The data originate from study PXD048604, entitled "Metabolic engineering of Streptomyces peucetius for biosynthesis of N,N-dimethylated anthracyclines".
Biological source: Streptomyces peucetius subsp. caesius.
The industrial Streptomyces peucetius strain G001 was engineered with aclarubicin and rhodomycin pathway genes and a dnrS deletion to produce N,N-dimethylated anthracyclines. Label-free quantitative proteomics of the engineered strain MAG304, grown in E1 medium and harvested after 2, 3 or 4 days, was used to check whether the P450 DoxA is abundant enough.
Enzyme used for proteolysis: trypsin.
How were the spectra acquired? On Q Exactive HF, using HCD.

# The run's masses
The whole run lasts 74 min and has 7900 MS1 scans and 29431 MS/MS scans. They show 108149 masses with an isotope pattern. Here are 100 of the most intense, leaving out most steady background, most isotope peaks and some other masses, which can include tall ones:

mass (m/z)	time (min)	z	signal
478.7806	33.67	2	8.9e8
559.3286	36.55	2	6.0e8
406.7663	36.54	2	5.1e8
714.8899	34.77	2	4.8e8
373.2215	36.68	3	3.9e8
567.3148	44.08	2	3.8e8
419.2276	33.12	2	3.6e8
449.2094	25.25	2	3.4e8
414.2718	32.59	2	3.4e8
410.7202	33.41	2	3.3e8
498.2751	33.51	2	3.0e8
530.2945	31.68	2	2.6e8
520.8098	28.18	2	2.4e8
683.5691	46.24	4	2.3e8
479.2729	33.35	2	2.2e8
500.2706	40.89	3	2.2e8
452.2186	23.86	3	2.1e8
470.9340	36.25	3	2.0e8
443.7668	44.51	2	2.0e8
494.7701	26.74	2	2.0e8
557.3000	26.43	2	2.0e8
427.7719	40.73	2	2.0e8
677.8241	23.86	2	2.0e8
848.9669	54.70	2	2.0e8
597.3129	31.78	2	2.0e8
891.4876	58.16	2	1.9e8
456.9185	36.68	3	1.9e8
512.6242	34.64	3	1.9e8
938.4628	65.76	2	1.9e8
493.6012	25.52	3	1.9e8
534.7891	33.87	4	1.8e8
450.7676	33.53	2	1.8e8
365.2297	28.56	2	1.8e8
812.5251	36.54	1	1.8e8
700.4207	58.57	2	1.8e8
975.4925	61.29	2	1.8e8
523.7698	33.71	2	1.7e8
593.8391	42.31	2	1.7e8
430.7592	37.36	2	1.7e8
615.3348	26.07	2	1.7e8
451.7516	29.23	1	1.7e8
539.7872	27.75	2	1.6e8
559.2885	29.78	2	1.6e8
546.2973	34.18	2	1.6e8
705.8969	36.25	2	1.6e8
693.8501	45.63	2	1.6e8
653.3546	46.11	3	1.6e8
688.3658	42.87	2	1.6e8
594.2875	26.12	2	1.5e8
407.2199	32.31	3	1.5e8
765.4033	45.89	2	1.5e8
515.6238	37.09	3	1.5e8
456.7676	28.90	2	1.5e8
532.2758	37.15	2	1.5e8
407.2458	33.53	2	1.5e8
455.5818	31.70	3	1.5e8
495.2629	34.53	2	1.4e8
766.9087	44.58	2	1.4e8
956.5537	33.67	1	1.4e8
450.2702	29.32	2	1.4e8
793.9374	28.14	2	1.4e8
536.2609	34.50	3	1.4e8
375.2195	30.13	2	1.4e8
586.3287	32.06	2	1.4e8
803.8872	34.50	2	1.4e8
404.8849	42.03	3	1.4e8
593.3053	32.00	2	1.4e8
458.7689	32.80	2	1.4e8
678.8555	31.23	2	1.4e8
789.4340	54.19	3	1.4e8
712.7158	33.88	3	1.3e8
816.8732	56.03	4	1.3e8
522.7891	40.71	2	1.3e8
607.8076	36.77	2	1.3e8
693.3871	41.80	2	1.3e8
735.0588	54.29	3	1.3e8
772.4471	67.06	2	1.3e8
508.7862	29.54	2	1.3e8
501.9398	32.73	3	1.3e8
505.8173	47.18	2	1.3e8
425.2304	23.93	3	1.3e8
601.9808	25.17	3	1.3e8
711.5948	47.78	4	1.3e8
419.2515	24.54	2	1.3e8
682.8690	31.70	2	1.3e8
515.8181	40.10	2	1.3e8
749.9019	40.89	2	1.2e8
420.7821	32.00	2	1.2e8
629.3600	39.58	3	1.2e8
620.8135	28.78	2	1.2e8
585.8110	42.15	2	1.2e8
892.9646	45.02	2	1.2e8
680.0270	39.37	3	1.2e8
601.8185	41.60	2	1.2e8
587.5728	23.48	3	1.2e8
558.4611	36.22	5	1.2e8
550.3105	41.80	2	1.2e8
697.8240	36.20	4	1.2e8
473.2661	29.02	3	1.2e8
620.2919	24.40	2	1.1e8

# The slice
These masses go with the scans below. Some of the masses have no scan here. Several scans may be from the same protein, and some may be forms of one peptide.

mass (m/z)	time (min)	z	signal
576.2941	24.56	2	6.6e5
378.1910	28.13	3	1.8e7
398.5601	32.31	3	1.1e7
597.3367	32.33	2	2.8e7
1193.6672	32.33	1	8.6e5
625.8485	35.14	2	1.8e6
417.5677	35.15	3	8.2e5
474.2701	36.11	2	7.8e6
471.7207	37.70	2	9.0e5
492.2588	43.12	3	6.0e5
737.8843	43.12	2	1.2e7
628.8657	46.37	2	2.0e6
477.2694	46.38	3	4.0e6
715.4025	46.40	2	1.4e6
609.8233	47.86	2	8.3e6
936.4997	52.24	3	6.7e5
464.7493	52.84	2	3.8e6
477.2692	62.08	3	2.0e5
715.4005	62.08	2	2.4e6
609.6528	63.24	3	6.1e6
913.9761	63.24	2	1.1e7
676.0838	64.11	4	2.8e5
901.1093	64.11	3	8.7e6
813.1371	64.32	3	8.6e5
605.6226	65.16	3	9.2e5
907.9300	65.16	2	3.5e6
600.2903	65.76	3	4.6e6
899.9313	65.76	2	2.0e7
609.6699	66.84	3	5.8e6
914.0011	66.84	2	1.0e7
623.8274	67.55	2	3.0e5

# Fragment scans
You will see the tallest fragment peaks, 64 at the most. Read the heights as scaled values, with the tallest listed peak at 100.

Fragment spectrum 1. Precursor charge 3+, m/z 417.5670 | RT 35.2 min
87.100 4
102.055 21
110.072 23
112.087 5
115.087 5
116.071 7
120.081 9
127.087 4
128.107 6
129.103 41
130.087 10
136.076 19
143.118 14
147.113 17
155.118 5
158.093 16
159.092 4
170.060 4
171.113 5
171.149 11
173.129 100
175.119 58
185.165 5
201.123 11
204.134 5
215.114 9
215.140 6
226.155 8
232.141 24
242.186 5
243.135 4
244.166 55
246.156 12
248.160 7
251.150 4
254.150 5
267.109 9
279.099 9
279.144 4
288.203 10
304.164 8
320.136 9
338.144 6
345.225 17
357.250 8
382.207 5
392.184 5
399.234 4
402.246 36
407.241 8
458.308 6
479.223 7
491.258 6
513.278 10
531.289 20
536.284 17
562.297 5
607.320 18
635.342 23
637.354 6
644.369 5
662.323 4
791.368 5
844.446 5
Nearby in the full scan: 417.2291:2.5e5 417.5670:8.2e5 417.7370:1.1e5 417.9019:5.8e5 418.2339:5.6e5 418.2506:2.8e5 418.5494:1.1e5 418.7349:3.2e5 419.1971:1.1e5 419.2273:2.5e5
Marked peaks: 175.119 y1 | 129.103 a1 | 402.246 y4 | 232.141 y2 | 110.072 imm(H) | 102.055 imm(E) | 531.289 y5 | 607.320 b5 | 345.225 y3 | 536.284 b4 | 158.093 y1-NH3 | 513.278 y5-H2O | 320.136 internal-HEA-H2O | 215.114 y2-NH3 | 304.164 b5 2+ | 407.241 b3 | 338.144 internal-HEA | 491.258 y9 2+ | 242.186 a2 | 112.087 imm(R-NH3) | 844.446 y8 | 644.369 y6
Peptide call: (cam)-VIHEALEGIGR, favoured

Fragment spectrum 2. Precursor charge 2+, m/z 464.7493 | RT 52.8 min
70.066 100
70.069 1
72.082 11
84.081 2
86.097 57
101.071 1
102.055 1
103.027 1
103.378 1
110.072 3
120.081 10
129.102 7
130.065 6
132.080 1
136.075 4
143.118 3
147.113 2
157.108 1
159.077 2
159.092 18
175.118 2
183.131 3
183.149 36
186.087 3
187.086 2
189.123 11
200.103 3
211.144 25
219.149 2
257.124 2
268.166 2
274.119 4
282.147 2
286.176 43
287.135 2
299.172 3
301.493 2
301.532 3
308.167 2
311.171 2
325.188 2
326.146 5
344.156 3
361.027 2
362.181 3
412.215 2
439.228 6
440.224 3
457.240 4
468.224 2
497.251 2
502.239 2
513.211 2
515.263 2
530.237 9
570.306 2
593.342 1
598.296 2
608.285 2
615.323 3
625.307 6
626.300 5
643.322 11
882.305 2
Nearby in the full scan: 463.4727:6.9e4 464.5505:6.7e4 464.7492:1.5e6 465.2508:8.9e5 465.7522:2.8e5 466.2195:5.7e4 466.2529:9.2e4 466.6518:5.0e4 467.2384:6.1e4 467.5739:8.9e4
Marked peaks: 70.066 imm(P) | 86.097 imm(L/I) | 286.176 y3 | 183.149 internal-LP-CO | 211.144 internal-LP | 159.092 imm(W) | 189.123 y2 | 643.322 b6 | 530.237 b5 | 625.307 b6-H2O | 626.300 b6-NH3 | 274.119 b2 | 200.103 internal-AQ | 615.323 a6 | 344.156 internal-SAQG | 299.172 internal-QGL | 186.087 internal-QG | 502.239 a5 | 257.124 internal-AQG | 287.135 internal-SAQ | 159.077 internal-SA | 268.166 y3-H2O | 513.211 b5-NH3 | 101.071 imm(Q)
Peptide call: WSAQGLPLG, probable
Protein: ABC transporter ATP-binding protein (OGH68_07805, A0ABY6I341)

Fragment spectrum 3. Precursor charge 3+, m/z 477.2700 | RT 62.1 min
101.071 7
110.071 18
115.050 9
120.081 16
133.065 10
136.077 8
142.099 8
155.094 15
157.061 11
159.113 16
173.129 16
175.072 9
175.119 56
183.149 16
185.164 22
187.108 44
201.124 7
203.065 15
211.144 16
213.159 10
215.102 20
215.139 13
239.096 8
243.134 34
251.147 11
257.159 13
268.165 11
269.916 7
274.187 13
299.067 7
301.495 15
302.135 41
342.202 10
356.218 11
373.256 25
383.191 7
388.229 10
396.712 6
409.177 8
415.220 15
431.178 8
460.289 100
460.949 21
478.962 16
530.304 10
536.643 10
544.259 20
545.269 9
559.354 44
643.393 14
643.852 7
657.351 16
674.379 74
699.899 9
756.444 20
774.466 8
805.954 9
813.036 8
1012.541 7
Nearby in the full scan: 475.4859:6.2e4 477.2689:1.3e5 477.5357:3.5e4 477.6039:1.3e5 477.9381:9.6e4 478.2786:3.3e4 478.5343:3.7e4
Marked peaks: 460.289 y4 | 674.379 y6 | 175.119 y1 | 187.108 internal-VS | 559.354 y5 | 302.135 b3 | 243.134 internal-LE | 373.256 y3 | 185.164 internal-VL-CO | 215.102 internal-DV | 544.259 b5 | 159.113 internal-VS-CO | 657.351 b6 | 415.220 b4 | 203.065 b2 | 215.139 internal-LE-CO | 257.159 y2-NH3 | 274.187 y2 | 356.218 internal-LEL | 213.159 internal-VL | 342.202 internal-VLE | 175.072 a2
Peptide call: SDVLELVDVSVVR, secure
Protein: ABC transporter ATP-binding protein (OGH68_07805, A0ABY6I341)

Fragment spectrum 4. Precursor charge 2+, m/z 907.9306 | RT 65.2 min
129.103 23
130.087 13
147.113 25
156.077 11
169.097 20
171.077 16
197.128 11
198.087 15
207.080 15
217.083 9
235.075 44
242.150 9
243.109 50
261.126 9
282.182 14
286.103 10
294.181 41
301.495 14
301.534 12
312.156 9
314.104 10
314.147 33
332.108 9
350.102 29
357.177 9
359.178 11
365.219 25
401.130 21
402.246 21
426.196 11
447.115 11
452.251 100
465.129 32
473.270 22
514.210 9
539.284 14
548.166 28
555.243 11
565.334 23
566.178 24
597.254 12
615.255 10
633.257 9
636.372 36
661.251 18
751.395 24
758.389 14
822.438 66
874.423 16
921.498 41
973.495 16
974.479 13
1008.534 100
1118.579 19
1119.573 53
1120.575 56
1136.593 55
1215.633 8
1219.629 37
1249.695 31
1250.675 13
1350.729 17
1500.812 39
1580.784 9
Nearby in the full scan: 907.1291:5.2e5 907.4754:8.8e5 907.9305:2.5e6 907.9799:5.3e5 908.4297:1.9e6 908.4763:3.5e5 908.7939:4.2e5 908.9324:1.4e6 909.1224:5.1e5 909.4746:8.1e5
Marked peaks: 452.251 y4 | 1008.534 y10 | 822.438 y8 | 1120.575 y11-NH3 M+1 | 1136.593 y11 | 1119.573 y11-NH3 | 235.075 b2 | 294.181 y2 | 921.498 y9 | 636.372 y6 | 465.129 b4 | 350.102 b3 | 548.166 b5-H2O | 365.219 y3 | 147.113 y1 | 566.178 b5 | 751.395 y7 | 565.334 y5 | 129.103 y1-H2O | 401.130 b4-CH4SO | 1118.579 y11-H2O | 661.251 b6-H2O | 1350.729 y13 | 171.077 b2-CH4SO | 207.080 a2 | 130.087 y1-NH3 | 447.115 b4-H2O | 286.103 b3-CH4SO | 357.177 internal-VADA | 217.083 internal-DT | 332.108 internal-DDT | 242.150 internal-LQ | 1580.784 y15
Peptide call: M(ox)SDDTLQSVADAISAFK, secure

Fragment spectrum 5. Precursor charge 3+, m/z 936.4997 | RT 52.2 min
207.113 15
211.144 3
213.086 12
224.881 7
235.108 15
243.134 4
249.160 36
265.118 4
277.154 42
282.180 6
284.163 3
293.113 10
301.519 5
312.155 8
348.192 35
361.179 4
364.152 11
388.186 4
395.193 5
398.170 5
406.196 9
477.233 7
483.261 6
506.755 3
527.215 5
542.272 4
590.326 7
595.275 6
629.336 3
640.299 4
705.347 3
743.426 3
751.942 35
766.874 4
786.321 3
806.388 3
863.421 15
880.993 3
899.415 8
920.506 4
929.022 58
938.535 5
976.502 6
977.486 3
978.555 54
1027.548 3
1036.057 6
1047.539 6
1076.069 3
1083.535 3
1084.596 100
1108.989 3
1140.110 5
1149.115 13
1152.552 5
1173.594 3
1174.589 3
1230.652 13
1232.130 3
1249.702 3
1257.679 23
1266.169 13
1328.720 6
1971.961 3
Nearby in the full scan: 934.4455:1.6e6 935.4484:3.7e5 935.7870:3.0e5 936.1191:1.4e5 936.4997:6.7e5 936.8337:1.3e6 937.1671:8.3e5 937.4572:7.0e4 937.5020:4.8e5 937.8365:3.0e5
Marked peaks: 1084.596 y22 2+ | 929.022 y19 2+ | 978.555 y20 2+ | 277.154 b2 | 249.160 a2 | 348.192 b3 | 751.942 y15 2+ | 235.108 internal-YA | 207.113 internal-YA-CO | 1230.652 y24 2+ | 1149.115 y23 2+ | 1266.169 y25 2+ | 213.086 internal-PD | 364.152 internal-AYE | 293.113 internal-YE | 312.155 internal-PDV | 1036.057 y21 2+ | 398.170 internal-YAY | 527.215 internal-YAYE | 938.535 y10 | 1140.110 y23-H2O 2+ | 920.506 y19-NH3 2+ | 265.118 internal-YE-CO | 640.299 b5 | 211.144 internal-PL | 1027.548 y21-NH3 2+ | 1232.130 b24 2+ | 284.163 internal-PVS | 1076.069 y22-NH3 2+ | 743.426 y15-NH3 2+
Peptide call: LYAYEPDVPGAEPRPLTPVSPVGGGLR, probable

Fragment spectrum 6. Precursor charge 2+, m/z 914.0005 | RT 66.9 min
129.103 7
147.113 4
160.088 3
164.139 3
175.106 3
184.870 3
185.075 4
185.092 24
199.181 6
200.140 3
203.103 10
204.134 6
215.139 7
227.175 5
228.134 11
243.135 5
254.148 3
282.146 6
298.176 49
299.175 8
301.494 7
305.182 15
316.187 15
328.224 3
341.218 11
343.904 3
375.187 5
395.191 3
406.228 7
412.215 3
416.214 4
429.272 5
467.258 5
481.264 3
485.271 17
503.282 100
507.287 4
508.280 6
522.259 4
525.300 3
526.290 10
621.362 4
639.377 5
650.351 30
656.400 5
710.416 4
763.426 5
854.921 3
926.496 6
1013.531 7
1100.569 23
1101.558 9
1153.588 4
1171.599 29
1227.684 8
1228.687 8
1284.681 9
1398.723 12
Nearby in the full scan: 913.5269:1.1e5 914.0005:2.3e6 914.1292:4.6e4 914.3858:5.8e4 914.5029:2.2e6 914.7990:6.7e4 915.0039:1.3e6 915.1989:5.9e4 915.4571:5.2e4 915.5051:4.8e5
Marked peaks: 503.282 y5 | 298.176 b3-H2O | 650.351 y6 | 1171.599 y11 | 185.092 b2-H2O | 1100.569 y10 | 485.271 y5-H2O | 305.182 y3 | 316.187 b3 | 1398.723 y13 | 341.218 internal-LLN | 228.134 internal-LN | 203.103 b2 | 526.290 b5-NH3 | 1284.681 y12 | 1013.531 y9 | 406.228 y4 | 215.139 internal-TL | 129.103 y1-H2O | 926.496 y8 | 199.181 internal-LL-CO | 204.134 y2 | 656.400 b6 | 227.175 internal-LL | 763.426 y7 | 639.377 b6-NH3 | 429.272 b4 | 710.416 b7-NH3 | 147.113 y1 | 1153.588 y11-H2O | 200.140 internal-LN-CO | 328.224 internal-TLL | 525.300 b5-H2O | 175.106 a2
Peptide call: TTLLNLASSYLFPTTGK, secure
Protein: ABC transporter ATP-binding protein (OGH68_07805, A0ABY6I341)

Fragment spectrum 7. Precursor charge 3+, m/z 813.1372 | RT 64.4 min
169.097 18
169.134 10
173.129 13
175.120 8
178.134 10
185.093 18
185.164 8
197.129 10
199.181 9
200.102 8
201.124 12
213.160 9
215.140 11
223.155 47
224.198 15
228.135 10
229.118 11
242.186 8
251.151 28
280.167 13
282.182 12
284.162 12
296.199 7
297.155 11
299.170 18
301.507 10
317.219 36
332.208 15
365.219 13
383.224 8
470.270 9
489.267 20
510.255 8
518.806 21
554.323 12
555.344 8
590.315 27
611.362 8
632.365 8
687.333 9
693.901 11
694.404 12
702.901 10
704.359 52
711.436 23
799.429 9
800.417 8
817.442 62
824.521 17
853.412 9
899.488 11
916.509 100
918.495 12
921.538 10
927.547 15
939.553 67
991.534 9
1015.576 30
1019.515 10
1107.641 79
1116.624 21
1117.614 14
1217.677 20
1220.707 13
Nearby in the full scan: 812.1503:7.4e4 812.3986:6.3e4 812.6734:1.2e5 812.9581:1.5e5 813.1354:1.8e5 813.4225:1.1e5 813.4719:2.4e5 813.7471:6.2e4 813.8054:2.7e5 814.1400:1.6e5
Marked peaks: 916.509 y9 | 1107.641 b11 | 939.553 b9 | 817.442 y8 | 704.359 y7 | 317.219 y3 | 1015.576 y10 | 590.315 y6 | 711.436 b7 | 1116.624 y11 | 518.806 b10 2+ | 489.267 y5 | 1217.677 y12 | 169.097 internal-PA | 824.521 b8 | 173.129 internal-TV-CO | 282.182 internal-PAL | 554.323 b11 2+ | 201.124 internal-TV | 899.488 y9-NH3 | 215.140 internal-LT | 229.118 internal-LD | 228.135 internal-LN | 197.129 internal-LT-H2O | 702.901 b14-H2O 2+ | 169.134 b3-H2O 2+ | 921.538 b9-H2O | 799.429 y8-H2O | 687.333 y7-NH3 | 213.160 internal-VL | 800.417 y8-NH3 | 185.164 internal-VL-CO | 555.344 b5 | 242.186 b2
Peptide call: KLIEAGVLDPALTTVVLNTGDGLK, secure

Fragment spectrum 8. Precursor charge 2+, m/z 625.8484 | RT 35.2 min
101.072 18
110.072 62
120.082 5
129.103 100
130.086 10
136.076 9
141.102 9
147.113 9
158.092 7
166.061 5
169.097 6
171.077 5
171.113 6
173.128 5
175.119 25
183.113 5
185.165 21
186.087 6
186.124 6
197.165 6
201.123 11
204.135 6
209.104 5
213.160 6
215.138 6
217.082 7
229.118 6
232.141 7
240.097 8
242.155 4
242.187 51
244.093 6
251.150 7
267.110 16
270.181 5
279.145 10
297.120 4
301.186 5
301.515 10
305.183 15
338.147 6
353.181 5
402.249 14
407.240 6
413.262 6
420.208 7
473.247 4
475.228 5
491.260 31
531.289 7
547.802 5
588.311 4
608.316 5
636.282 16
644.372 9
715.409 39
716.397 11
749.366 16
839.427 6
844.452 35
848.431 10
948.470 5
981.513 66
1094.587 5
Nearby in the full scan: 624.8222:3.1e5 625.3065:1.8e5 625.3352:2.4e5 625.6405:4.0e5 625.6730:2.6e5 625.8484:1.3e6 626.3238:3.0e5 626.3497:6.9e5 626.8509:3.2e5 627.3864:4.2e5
Marked peaks: 129.103 a1 | 981.513 y9 | 110.072 imm(H) | 242.187 a2 | 715.409 y7 | 844.452 y8 | 491.260 y9 2+ | 175.119 y1 | 267.110 internal-HE | 402.249 y4 | 644.372 y6 | 531.289 y5 | 158.092 y1-NH3 | 232.141 y2 | 251.150 internal-IH | 171.113 internal-GI | 338.147 internal-HEA | 407.240 b3 | 270.181 b2 | 1094.587 y10 | 547.802 y10 2+
Peptide call: (cam)-VIHEALEGIGR, probable

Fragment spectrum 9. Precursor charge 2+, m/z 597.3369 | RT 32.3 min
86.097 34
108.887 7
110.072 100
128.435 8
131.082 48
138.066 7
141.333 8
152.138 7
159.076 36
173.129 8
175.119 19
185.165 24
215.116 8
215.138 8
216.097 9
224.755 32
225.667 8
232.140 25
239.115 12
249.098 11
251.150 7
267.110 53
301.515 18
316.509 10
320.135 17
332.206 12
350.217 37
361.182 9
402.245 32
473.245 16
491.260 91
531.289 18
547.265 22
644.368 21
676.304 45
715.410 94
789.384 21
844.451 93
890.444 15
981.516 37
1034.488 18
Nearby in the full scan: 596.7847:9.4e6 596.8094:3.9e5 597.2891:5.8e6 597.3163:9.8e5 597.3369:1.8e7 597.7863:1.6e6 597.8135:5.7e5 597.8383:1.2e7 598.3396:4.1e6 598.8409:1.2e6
Compared with scan 8, the neutral mass is about 57.02 Da lighter. Recurring here: that scan's y2, y4, y5, y6, y7, y8, y9 and y9 2+. Moved by the same mass: scan 8's b3 to 350.217.
Marked peaks: 110.072 imm(H) | 715.410 y7 | 844.451 y8 | 491.260 y9 2+ | 267.110 internal-HE | 350.217 b3 | 981.516 y9 | 86.097 imm(L/I) | 402.245 y4 | 232.140 y2 | 185.165 a2 | 644.368 y6 | 175.119 y1 | 531.289 y5 | 239.115 internal-HE-CO | 332.206 b3-H2O | 249.098 internal-HE-H2O | 215.116 y2-NH3 | 251.150 internal-IH
Peptide call: VIHEALEGIGR, secure
Probable co-eluting peptide: SAGSTIEWEGR, charge 2, m/z 596.79; its peaks: 159.076 b2 | 216.097 b3 | 361.182 y3 | 547.265 y4 | 676.304 y5 | 789.384 y6 | 1034.488 y9

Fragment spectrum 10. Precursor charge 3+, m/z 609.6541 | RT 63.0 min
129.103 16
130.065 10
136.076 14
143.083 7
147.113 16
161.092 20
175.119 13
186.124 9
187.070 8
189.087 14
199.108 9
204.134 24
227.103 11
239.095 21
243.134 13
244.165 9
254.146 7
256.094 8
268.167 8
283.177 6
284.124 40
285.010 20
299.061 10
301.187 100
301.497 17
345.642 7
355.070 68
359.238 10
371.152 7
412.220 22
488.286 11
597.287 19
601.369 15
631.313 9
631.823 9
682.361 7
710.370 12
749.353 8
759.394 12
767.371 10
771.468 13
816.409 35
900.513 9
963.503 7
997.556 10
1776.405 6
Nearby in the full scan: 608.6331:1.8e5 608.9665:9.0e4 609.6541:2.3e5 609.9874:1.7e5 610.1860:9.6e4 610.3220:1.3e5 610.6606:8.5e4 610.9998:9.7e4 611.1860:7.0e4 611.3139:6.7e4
Marked peaks: 301.187 y3 | 284.124 internal-PAD | 816.409 y8 | 204.134 y2 | 412.220 y4-H2O | 161.092 a2 | 597.287 internal-PADLEA | 129.103 y1-H2O | 147.113 y1 | 189.087 b2 | 759.394 y7 | 186.124 y2-H2O | 283.177 y3-H2O
Peptide call: TSPADLEALLGSEIEPGK, probable

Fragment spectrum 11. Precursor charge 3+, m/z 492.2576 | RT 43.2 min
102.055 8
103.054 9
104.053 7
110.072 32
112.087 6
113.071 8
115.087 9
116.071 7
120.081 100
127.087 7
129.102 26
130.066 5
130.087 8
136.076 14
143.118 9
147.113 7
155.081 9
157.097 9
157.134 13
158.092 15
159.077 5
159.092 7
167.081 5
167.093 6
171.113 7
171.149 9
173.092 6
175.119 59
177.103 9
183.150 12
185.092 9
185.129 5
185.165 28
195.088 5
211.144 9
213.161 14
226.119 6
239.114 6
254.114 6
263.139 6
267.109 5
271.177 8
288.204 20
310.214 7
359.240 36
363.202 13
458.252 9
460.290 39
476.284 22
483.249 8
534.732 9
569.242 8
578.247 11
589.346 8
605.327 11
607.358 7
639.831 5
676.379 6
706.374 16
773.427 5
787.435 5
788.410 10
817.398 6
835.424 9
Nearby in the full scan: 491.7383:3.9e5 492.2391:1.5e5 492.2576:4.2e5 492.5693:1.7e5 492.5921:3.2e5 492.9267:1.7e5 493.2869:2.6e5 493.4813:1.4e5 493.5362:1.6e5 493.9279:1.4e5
Marked peaks: 175.119 y1 | 185.165 a2 | 476.284 y4 | 706.374 y6 | 158.092 y1-NH3 | 213.161 b2 | 363.202 y3 | 605.327 y5 | 835.424 y7 | 102.055 imm(E) | 104.053 imm(M) | 112.087 imm(R-NH3) | 226.119 internal-AGP
Peptide call: VLAAGPMETELTSR, secure
Protein: ABC transporter ATP-binding protein (OGH68_07805, A0ABY6I341)

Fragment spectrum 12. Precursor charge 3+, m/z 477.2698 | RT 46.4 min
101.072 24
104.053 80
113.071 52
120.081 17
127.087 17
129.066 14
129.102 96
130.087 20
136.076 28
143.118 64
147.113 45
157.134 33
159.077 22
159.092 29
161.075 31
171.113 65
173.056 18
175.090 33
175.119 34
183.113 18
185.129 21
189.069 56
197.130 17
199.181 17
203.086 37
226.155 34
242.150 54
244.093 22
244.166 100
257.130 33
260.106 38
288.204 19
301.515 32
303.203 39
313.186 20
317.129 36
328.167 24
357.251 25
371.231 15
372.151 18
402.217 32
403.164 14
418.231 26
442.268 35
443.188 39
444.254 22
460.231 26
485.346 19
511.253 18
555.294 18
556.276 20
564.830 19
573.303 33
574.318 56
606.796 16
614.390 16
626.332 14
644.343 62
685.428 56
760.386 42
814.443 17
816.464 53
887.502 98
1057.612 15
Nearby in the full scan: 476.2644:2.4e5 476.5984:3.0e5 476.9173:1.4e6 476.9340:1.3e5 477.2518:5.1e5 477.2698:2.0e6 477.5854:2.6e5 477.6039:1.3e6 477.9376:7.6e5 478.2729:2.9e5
Marked peaks: 244.166 y2 | 887.502 y8 | 129.102 y1-H2O | 104.053 imm(M) | 171.113 b2 | 143.118 a2 | 685.428 y6 | 242.150 internal-AGI | 816.464 y7 | 147.113 y1 | 260.106 internal-GMA | 317.129 internal-GMAG | 442.268 internal-AEKL | 226.155 y2-H2O | 357.251 y3 | 444.254 y8 2+ | 313.186 internal-AGIA | 130.087 y1-NH3 | 564.830 y11 2+ | 485.346 y4 | 614.390 y5 | 371.231 internal-EKL | 1057.612 y10 | 403.164 internal-AMAE
Peptide call: IGMAGIAMAEKLPK, secure
Protein: ABC transporter ATP-binding protein (OGH68_07805, A0ABY6I341)
Probable co-eluting peptide: DGAQALIDAGVDGVK, charge 3, m/z 476.92; its peaks: 173.056 b2 | 244.093 b3 | 303.203 y3 | 372.151 b4 | 418.231 y4 | 443.188 b5 | 556.276 b6 | 574.318 y6 | 760.386 y8

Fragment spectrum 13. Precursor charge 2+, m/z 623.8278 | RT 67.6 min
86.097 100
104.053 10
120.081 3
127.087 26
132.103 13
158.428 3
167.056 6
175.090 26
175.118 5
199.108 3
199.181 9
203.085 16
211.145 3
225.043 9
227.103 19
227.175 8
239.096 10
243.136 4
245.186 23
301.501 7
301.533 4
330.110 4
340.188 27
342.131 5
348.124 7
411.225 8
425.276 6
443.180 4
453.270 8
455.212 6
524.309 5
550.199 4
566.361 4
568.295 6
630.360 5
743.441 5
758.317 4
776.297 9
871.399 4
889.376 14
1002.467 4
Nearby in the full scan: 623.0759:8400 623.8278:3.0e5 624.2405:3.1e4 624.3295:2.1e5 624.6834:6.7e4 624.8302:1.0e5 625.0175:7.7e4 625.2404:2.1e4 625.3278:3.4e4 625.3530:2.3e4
Marked peaks: 86.097 imm(L/I) | 340.188 internal-PEL | 175.090 a2 | 245.186 y2 | 227.103 internal-PE | 203.085 b2 | 889.376 b8 | 132.103 y1 | 104.053 imm(M) | 776.297 b7 | 227.175 y2-H2O | 453.270 internal-PELL | 348.124 internal-MTD | 455.212 internal-DPEL | 342.131 internal-DPE | 443.180 internal-TDPE | 1002.467 b9 | 550.199 b5 | 330.110 internal-MTD-H2O | 243.136 internal-EL | 199.108 internal-PE-CO
Peptide call: AMMTDPELLLL, secure
Protein: ABC transporter ATP-binding protein (OGH68_07805, A0ABY6I341)

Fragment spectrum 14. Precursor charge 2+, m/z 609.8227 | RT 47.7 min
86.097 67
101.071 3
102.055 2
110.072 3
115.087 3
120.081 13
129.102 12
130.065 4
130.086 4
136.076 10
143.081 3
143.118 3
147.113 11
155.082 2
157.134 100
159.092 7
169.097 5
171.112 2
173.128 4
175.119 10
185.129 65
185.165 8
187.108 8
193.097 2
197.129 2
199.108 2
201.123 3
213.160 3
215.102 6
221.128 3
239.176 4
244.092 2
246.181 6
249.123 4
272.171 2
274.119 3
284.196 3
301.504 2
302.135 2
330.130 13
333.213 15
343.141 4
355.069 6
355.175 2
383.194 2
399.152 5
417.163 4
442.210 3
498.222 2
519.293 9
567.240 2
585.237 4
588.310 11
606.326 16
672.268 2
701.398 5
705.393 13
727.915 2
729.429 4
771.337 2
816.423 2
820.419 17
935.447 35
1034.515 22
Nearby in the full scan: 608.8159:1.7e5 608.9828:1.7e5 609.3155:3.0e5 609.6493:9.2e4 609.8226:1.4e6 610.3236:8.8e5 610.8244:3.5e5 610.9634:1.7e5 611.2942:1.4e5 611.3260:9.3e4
Marked peaks: 157.134 a2 | 86.097 imm(L/I) | 185.129 b2 | 935.447 y8 | 1034.515 y9 | 820.419 y7 | 606.326 y5 | 333.213 y3 | 330.130 internal-VDD | 705.393 y6 | 129.102 y1-H2O | 588.310 y5-H2O | 147.113 y1 | 519.293 y4 | 185.165 internal-LV-CO | 187.108 internal-VS | 159.092 imm(W) | 215.102 internal-VD | 246.181 y2 | 169.097 internal-VS-H2O | 130.086 y1-NH3 | 417.163 internal-DDVS | 213.160 internal-LV | 284.196 b3 | 274.119 internal-SW | 302.135 internal-DVS
Peptide call: ALVDDVSWSVK, secure
Protein: ABC transporter ATP-binding protein (OGH68_07805, A0ABY6I341)

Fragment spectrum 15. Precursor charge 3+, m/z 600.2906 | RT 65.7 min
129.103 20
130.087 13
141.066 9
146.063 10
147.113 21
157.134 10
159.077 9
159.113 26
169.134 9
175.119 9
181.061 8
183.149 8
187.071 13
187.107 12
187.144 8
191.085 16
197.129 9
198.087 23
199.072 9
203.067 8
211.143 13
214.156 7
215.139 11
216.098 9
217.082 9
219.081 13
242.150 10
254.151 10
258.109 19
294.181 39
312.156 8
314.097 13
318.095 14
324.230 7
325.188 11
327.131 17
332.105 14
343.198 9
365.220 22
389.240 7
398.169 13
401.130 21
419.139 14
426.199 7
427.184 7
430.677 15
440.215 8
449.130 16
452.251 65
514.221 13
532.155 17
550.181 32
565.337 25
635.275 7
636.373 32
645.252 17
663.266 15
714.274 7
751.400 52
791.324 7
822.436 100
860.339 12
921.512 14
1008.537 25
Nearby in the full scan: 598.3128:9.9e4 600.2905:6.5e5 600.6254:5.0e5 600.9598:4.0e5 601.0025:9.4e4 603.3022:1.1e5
Compared with scan 4, the neutral mass is about 16.00 Da lighter. Recurring here: scan 4's y3, y4, y5, y6, y7, y8, y9 and y10. Moved by the same mass: scan 4's b2 to 219.081, b4 to 449.130, b5 to 550.181.
Marked peaks: 822.436 y8 | 452.251 y4 | 751.400 y7 | 294.181 y2 | 550.181 b5 | 636.373 y6 | 159.113 internal-SV-CO | 1008.537 y10 | 565.337 y5 | 198.087 internal-QS-H2O | 365.220 y3 | 147.113 y1 | 129.103 y1-H2O | 258.109 internal-ADA | 645.252 b6-H2O | 449.130 b4 | 191.085 a2 | 663.266 b6 | 921.512 y9 | 318.095 internal-SDD | 419.139 internal-SDDT | 130.087 y1-NH3 | 219.081 b2 | 187.071 internal-AD | 187.107 internal-SV | 860.339 b8-H2O | 215.139 internal-TL | 325.188 internal-TLQ-H2O | 242.150 internal-LQ | 343.198 internal-TLQ | 159.077 internal-SA | 197.129 internal-TL-H2O | 217.082 internal-DT | 199.072 internal-DT-H2O | 216.098 internal-QS | 141.066 internal-SA-H2O | 203.067 internal-SD | 187.144 internal-TL-CO | 791.324 b7 | 214.156 internal-LQ-CO | 635.275 a6
Peptide call: MSDDTLQSVADAISAFK, secure

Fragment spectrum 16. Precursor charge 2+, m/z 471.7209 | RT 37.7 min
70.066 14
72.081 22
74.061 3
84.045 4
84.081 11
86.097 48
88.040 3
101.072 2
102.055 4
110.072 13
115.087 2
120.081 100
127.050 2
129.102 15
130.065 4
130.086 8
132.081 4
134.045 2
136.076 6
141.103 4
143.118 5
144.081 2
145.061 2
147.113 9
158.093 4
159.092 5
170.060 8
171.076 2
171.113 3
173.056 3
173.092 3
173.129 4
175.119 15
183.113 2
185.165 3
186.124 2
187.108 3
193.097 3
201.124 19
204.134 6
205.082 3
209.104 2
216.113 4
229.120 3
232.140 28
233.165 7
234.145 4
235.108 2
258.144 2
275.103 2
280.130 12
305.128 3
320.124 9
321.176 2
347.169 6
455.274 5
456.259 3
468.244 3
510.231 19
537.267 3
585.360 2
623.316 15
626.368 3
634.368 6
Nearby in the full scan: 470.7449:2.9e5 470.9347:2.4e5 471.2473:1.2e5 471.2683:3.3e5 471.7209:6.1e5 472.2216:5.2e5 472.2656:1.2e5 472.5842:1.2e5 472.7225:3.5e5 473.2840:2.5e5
Marked peaks: 120.081 imm(F) | 86.097 imm(L/I) | 232.140 y2 | 510.231 y4 | 623.316 y5 | 175.119 y1 | 320.124 b3 | 136.076 imm(Y) | 347.169 y3 | 158.093 y1-NH3 | 173.056 b2 | 88.040 a1 | 145.061 a2
Peptide call: DGFLYDGR, secure

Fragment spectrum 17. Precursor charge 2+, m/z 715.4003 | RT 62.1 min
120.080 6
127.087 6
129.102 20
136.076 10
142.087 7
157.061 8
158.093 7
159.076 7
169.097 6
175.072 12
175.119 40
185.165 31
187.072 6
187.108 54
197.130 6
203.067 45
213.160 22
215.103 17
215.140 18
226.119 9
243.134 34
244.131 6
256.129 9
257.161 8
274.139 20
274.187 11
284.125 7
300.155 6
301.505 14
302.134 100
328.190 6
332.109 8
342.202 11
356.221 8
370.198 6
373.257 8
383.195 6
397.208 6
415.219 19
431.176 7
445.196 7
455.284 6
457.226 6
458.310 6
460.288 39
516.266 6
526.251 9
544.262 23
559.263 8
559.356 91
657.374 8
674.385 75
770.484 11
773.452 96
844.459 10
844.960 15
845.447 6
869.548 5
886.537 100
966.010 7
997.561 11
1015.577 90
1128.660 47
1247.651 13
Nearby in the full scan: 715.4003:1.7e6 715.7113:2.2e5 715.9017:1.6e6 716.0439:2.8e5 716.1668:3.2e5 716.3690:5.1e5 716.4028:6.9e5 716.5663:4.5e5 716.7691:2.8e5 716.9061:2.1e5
Same neutral mass as scan 3, in a different charge state and at about the same time. The peaks in common include that scan's b4, b5, y1, y2, y3, y4, y5 and y6.
Marked peaks: 302.134 b3 | 886.537 y8 | 773.452 y7 | 559.356 y5 | 1015.577 y9 | 674.385 y6 | 187.108 internal-VS | 1128.660 y10 | 203.067 b2 | 175.119 y1 | 460.288 y4 | 243.134 internal-LE | 185.165 internal-VL-CO | 544.262 b5 | 213.160 internal-VL | 274.139 a3 | 415.219 b4 | 215.140 internal-LE-CO | 215.103 internal-DV | 175.072 a2 | 997.561 y9-H2O | 342.202 internal-VLE | 274.187 y2 | 526.251 b5-H2O | 373.257 y3 | 257.161 y2-NH3 | 284.125 b3-H2O | 158.093 y1-NH3 | 516.266 a5 | 457.226 internal-DVLE | 397.208 b4-H2O | 455.284 internal-VLEL | 169.097 internal-VS-H2O
Peptide call: SDVLELVDVSVVR, secure
Protein: ABC transporter ATP-binding protein (OGH68_07805, A0ABY6I341)

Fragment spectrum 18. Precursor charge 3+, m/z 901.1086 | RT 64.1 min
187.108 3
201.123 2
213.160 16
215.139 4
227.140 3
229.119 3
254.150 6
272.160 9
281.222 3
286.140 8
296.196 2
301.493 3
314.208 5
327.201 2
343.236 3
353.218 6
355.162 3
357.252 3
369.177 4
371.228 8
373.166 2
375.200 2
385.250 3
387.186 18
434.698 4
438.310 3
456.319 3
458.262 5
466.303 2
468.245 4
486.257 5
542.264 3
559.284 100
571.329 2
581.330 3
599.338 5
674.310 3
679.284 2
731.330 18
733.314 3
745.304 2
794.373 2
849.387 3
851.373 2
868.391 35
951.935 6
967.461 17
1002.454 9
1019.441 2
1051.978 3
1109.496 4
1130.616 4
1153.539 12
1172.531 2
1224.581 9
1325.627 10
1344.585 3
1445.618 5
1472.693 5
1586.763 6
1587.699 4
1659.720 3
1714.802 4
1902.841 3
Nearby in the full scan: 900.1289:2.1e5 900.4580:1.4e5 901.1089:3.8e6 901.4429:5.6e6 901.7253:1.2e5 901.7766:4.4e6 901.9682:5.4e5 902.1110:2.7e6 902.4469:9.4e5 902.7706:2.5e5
Marked peaks: 559.284 y5 | 868.391 y8 | 731.330 y7 | 387.186 internal-TGLD | 967.461 y9 | 213.160 b2 | 1153.539 y10 | 1325.627 y12 | 272.160 internal-LTG | 1224.581 y11 | 1002.454 y18 2+ | 286.140 internal-GLD | 371.228 b4 | 951.935 y17 2+ | 254.150 internal-LTG-H2O | 353.218 b4-H2O | 599.338 b6 | 1472.693 y13 | 314.208 b3 | 434.698 y8 2+ | 215.139 internal-LT | 1714.802 y15 | 1109.496 y20 2+ | 674.310 y6 | 581.330 b6-H2O | 542.264 y5-NH3 | 1902.841 y17 | 229.119 internal-LD | 343.236 a4 | 849.387 y15-NH3 2+ | 1051.978 y19 2+ | 201.123 internal-VT | 375.200 y3 | 296.196 b3-H2O | 466.303 b5-H2O | 851.373 y8-NH3
Peptide call: VLTGLDVTGMQNFTAWVHGDPSAER, secure

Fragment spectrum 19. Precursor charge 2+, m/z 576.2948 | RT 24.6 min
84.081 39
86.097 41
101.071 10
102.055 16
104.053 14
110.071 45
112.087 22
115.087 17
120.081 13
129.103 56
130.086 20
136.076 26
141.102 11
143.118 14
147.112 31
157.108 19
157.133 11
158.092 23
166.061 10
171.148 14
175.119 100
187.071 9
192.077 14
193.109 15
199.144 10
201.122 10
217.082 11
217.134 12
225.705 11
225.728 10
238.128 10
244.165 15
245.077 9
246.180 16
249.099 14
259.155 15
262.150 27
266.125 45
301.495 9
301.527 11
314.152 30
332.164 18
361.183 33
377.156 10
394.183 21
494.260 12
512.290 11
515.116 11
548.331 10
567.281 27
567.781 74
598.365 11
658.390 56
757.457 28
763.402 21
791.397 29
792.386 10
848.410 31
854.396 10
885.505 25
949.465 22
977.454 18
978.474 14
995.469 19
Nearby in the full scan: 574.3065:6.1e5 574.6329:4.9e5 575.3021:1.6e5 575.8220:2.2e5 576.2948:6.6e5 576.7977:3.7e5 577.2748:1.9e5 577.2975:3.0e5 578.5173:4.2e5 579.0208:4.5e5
Marked peaks: 175.119 y1 | 567.781 precursor-NH3 2+ | 86.097 imm(L/I) | 361.183 y3 | 848.410 b8 | 791.397 b7 | 567.281 precursor-H2O 2+ | 158.092 y1-NH3 | 112.087 imm(R-NH3) | 949.465 a9 | 763.402 a7 | 157.108 y1-H2O | 995.469 y9 | 977.454 b9 | 102.055 imm(E) | 120.081 imm(F)
Peptide call: RFGTLSEGER, probable
Protein: ABC transporter ATP-binding protein (OGH68_07805, A0ABY6I341)

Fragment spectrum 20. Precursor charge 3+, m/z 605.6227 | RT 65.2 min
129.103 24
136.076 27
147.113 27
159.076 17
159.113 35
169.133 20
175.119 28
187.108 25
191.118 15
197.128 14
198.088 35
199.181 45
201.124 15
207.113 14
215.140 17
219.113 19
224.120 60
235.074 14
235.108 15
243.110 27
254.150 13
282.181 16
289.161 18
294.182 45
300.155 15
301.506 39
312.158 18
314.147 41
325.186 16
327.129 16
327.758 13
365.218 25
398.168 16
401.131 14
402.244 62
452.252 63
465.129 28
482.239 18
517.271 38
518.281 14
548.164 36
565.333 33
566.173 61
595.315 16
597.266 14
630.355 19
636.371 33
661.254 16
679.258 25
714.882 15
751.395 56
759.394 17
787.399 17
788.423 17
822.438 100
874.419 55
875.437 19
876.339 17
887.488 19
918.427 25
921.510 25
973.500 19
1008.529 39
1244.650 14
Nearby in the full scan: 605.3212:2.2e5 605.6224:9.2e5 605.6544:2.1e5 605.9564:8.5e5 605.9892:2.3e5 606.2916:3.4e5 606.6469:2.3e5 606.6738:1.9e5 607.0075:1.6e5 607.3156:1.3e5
The same neutral mass as scan 4, in a different charge state and at about the same time. Shared peaks include that scan's y3, y4, y5, y6, y7, y8, y9 and y10.
Marked peaks: 822.438 y8 | 452.252 y4 | 566.173 b5 | 751.395 y7 | 294.182 y2 | 1008.529 y10 | 548.164 b5-H2O | 636.371 y6 | 565.333 y5 | 465.129 b4 | 147.113 y1 | 921.510 y9 | 679.258 b6 | 365.218 y3 | 129.103 y1-H2O | 876.339 b8-H2O | 661.254 b6-H2O | 300.155 internal-DAI | 401.131 b4-CH4SO | 235.074 b2
Peptide call: M(ox)SDDTLQSVADAISAFK, secure

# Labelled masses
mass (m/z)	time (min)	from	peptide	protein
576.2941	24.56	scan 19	RFGTLSEGER	ABC transporter ATP-binding protein (A0ABY6I341)
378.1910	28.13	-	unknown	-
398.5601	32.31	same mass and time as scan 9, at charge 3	VIHEALEGIGR	-
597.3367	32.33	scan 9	VIHEALEGIGR	-
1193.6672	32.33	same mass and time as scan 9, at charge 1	VIHEALEGIGR	-
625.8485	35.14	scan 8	(cam)-VIHEALEGIGR	-
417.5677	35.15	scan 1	(cam)-VIHEALEGIGR (uncertain)	-
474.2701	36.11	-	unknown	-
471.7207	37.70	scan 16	DGFLYDGR	-
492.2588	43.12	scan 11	VLAAGPMETELTSR	ABC transporter ATP-binding protein (A0ABY6I341)
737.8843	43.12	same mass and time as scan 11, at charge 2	VLAAGPMETELTSR	ABC transporter ATP-binding protein (A0ABY6I341)
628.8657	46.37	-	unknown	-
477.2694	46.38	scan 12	IGMAGIAMAEKLPK	ABC transporter ATP-binding protein (A0ABY6I341)
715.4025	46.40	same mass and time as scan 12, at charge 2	IGMAGIAMAEKLPK	ABC transporter ATP-binding protein (A0ABY6I341)
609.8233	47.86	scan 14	ALVDDVSWSVK	ABC transporter ATP-binding protein (A0ABY6I341)
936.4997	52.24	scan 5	LYAYEPDVPGAEPRPLTPVSPVGGGLR	-
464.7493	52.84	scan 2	WSAQGLPLG	ABC transporter ATP-binding protein (A0ABY6I341)
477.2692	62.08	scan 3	SDVLELVDVSVVR	ABC transporter ATP-binding protein (A0ABY6I341)
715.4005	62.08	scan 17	SDVLELVDVSVVR	ABC transporter ATP-binding protein (A0ABY6I341)
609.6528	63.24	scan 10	TSPADLEALLGSEIEPGK	-
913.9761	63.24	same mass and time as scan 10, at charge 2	TSPADLEALLGSEIEPGK	-
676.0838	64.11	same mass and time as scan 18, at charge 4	VLTGLDVTGMQNFTAWVHGDPSAER	-
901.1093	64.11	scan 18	VLTGLDVTGMQNFTAWVHGDPSAER	-
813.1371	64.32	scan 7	KLIEAGVLDPALTTVVLNTGDGLK	-
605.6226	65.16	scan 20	M(ox)SDDTLQSVADAISAFK	-
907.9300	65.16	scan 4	M(ox)SDDTLQSVADAISAFK	-
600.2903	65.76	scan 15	MSDDTLQSVADAISAFK	-
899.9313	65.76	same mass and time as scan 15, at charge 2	MSDDTLQSVADAISAFK	-
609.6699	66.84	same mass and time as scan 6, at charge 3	TTLLNLASSYLFPTTGK	ABC transporter ATP-binding protein (A0ABY6I341)
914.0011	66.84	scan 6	TTLLNLASSYLFPTTGK	ABC transporter ATP-binding protein (A0ABY6I341)
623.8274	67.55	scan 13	AMMTDPELLLL	ABC transporter ATP-binding protein (A0ABY6I341)

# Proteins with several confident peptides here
- Scans 2, 3, 6, 11, 12, 13, 14, 17 and 19: 8 peptides of ABC transporter ATP-binding protein (OGH68_07805, A0ABY6I341). These scans cover residues 2-14, 18-28, 44-60, 80-93, 140-149, 157-167, 223-236 and 255-263 of its 263 residues.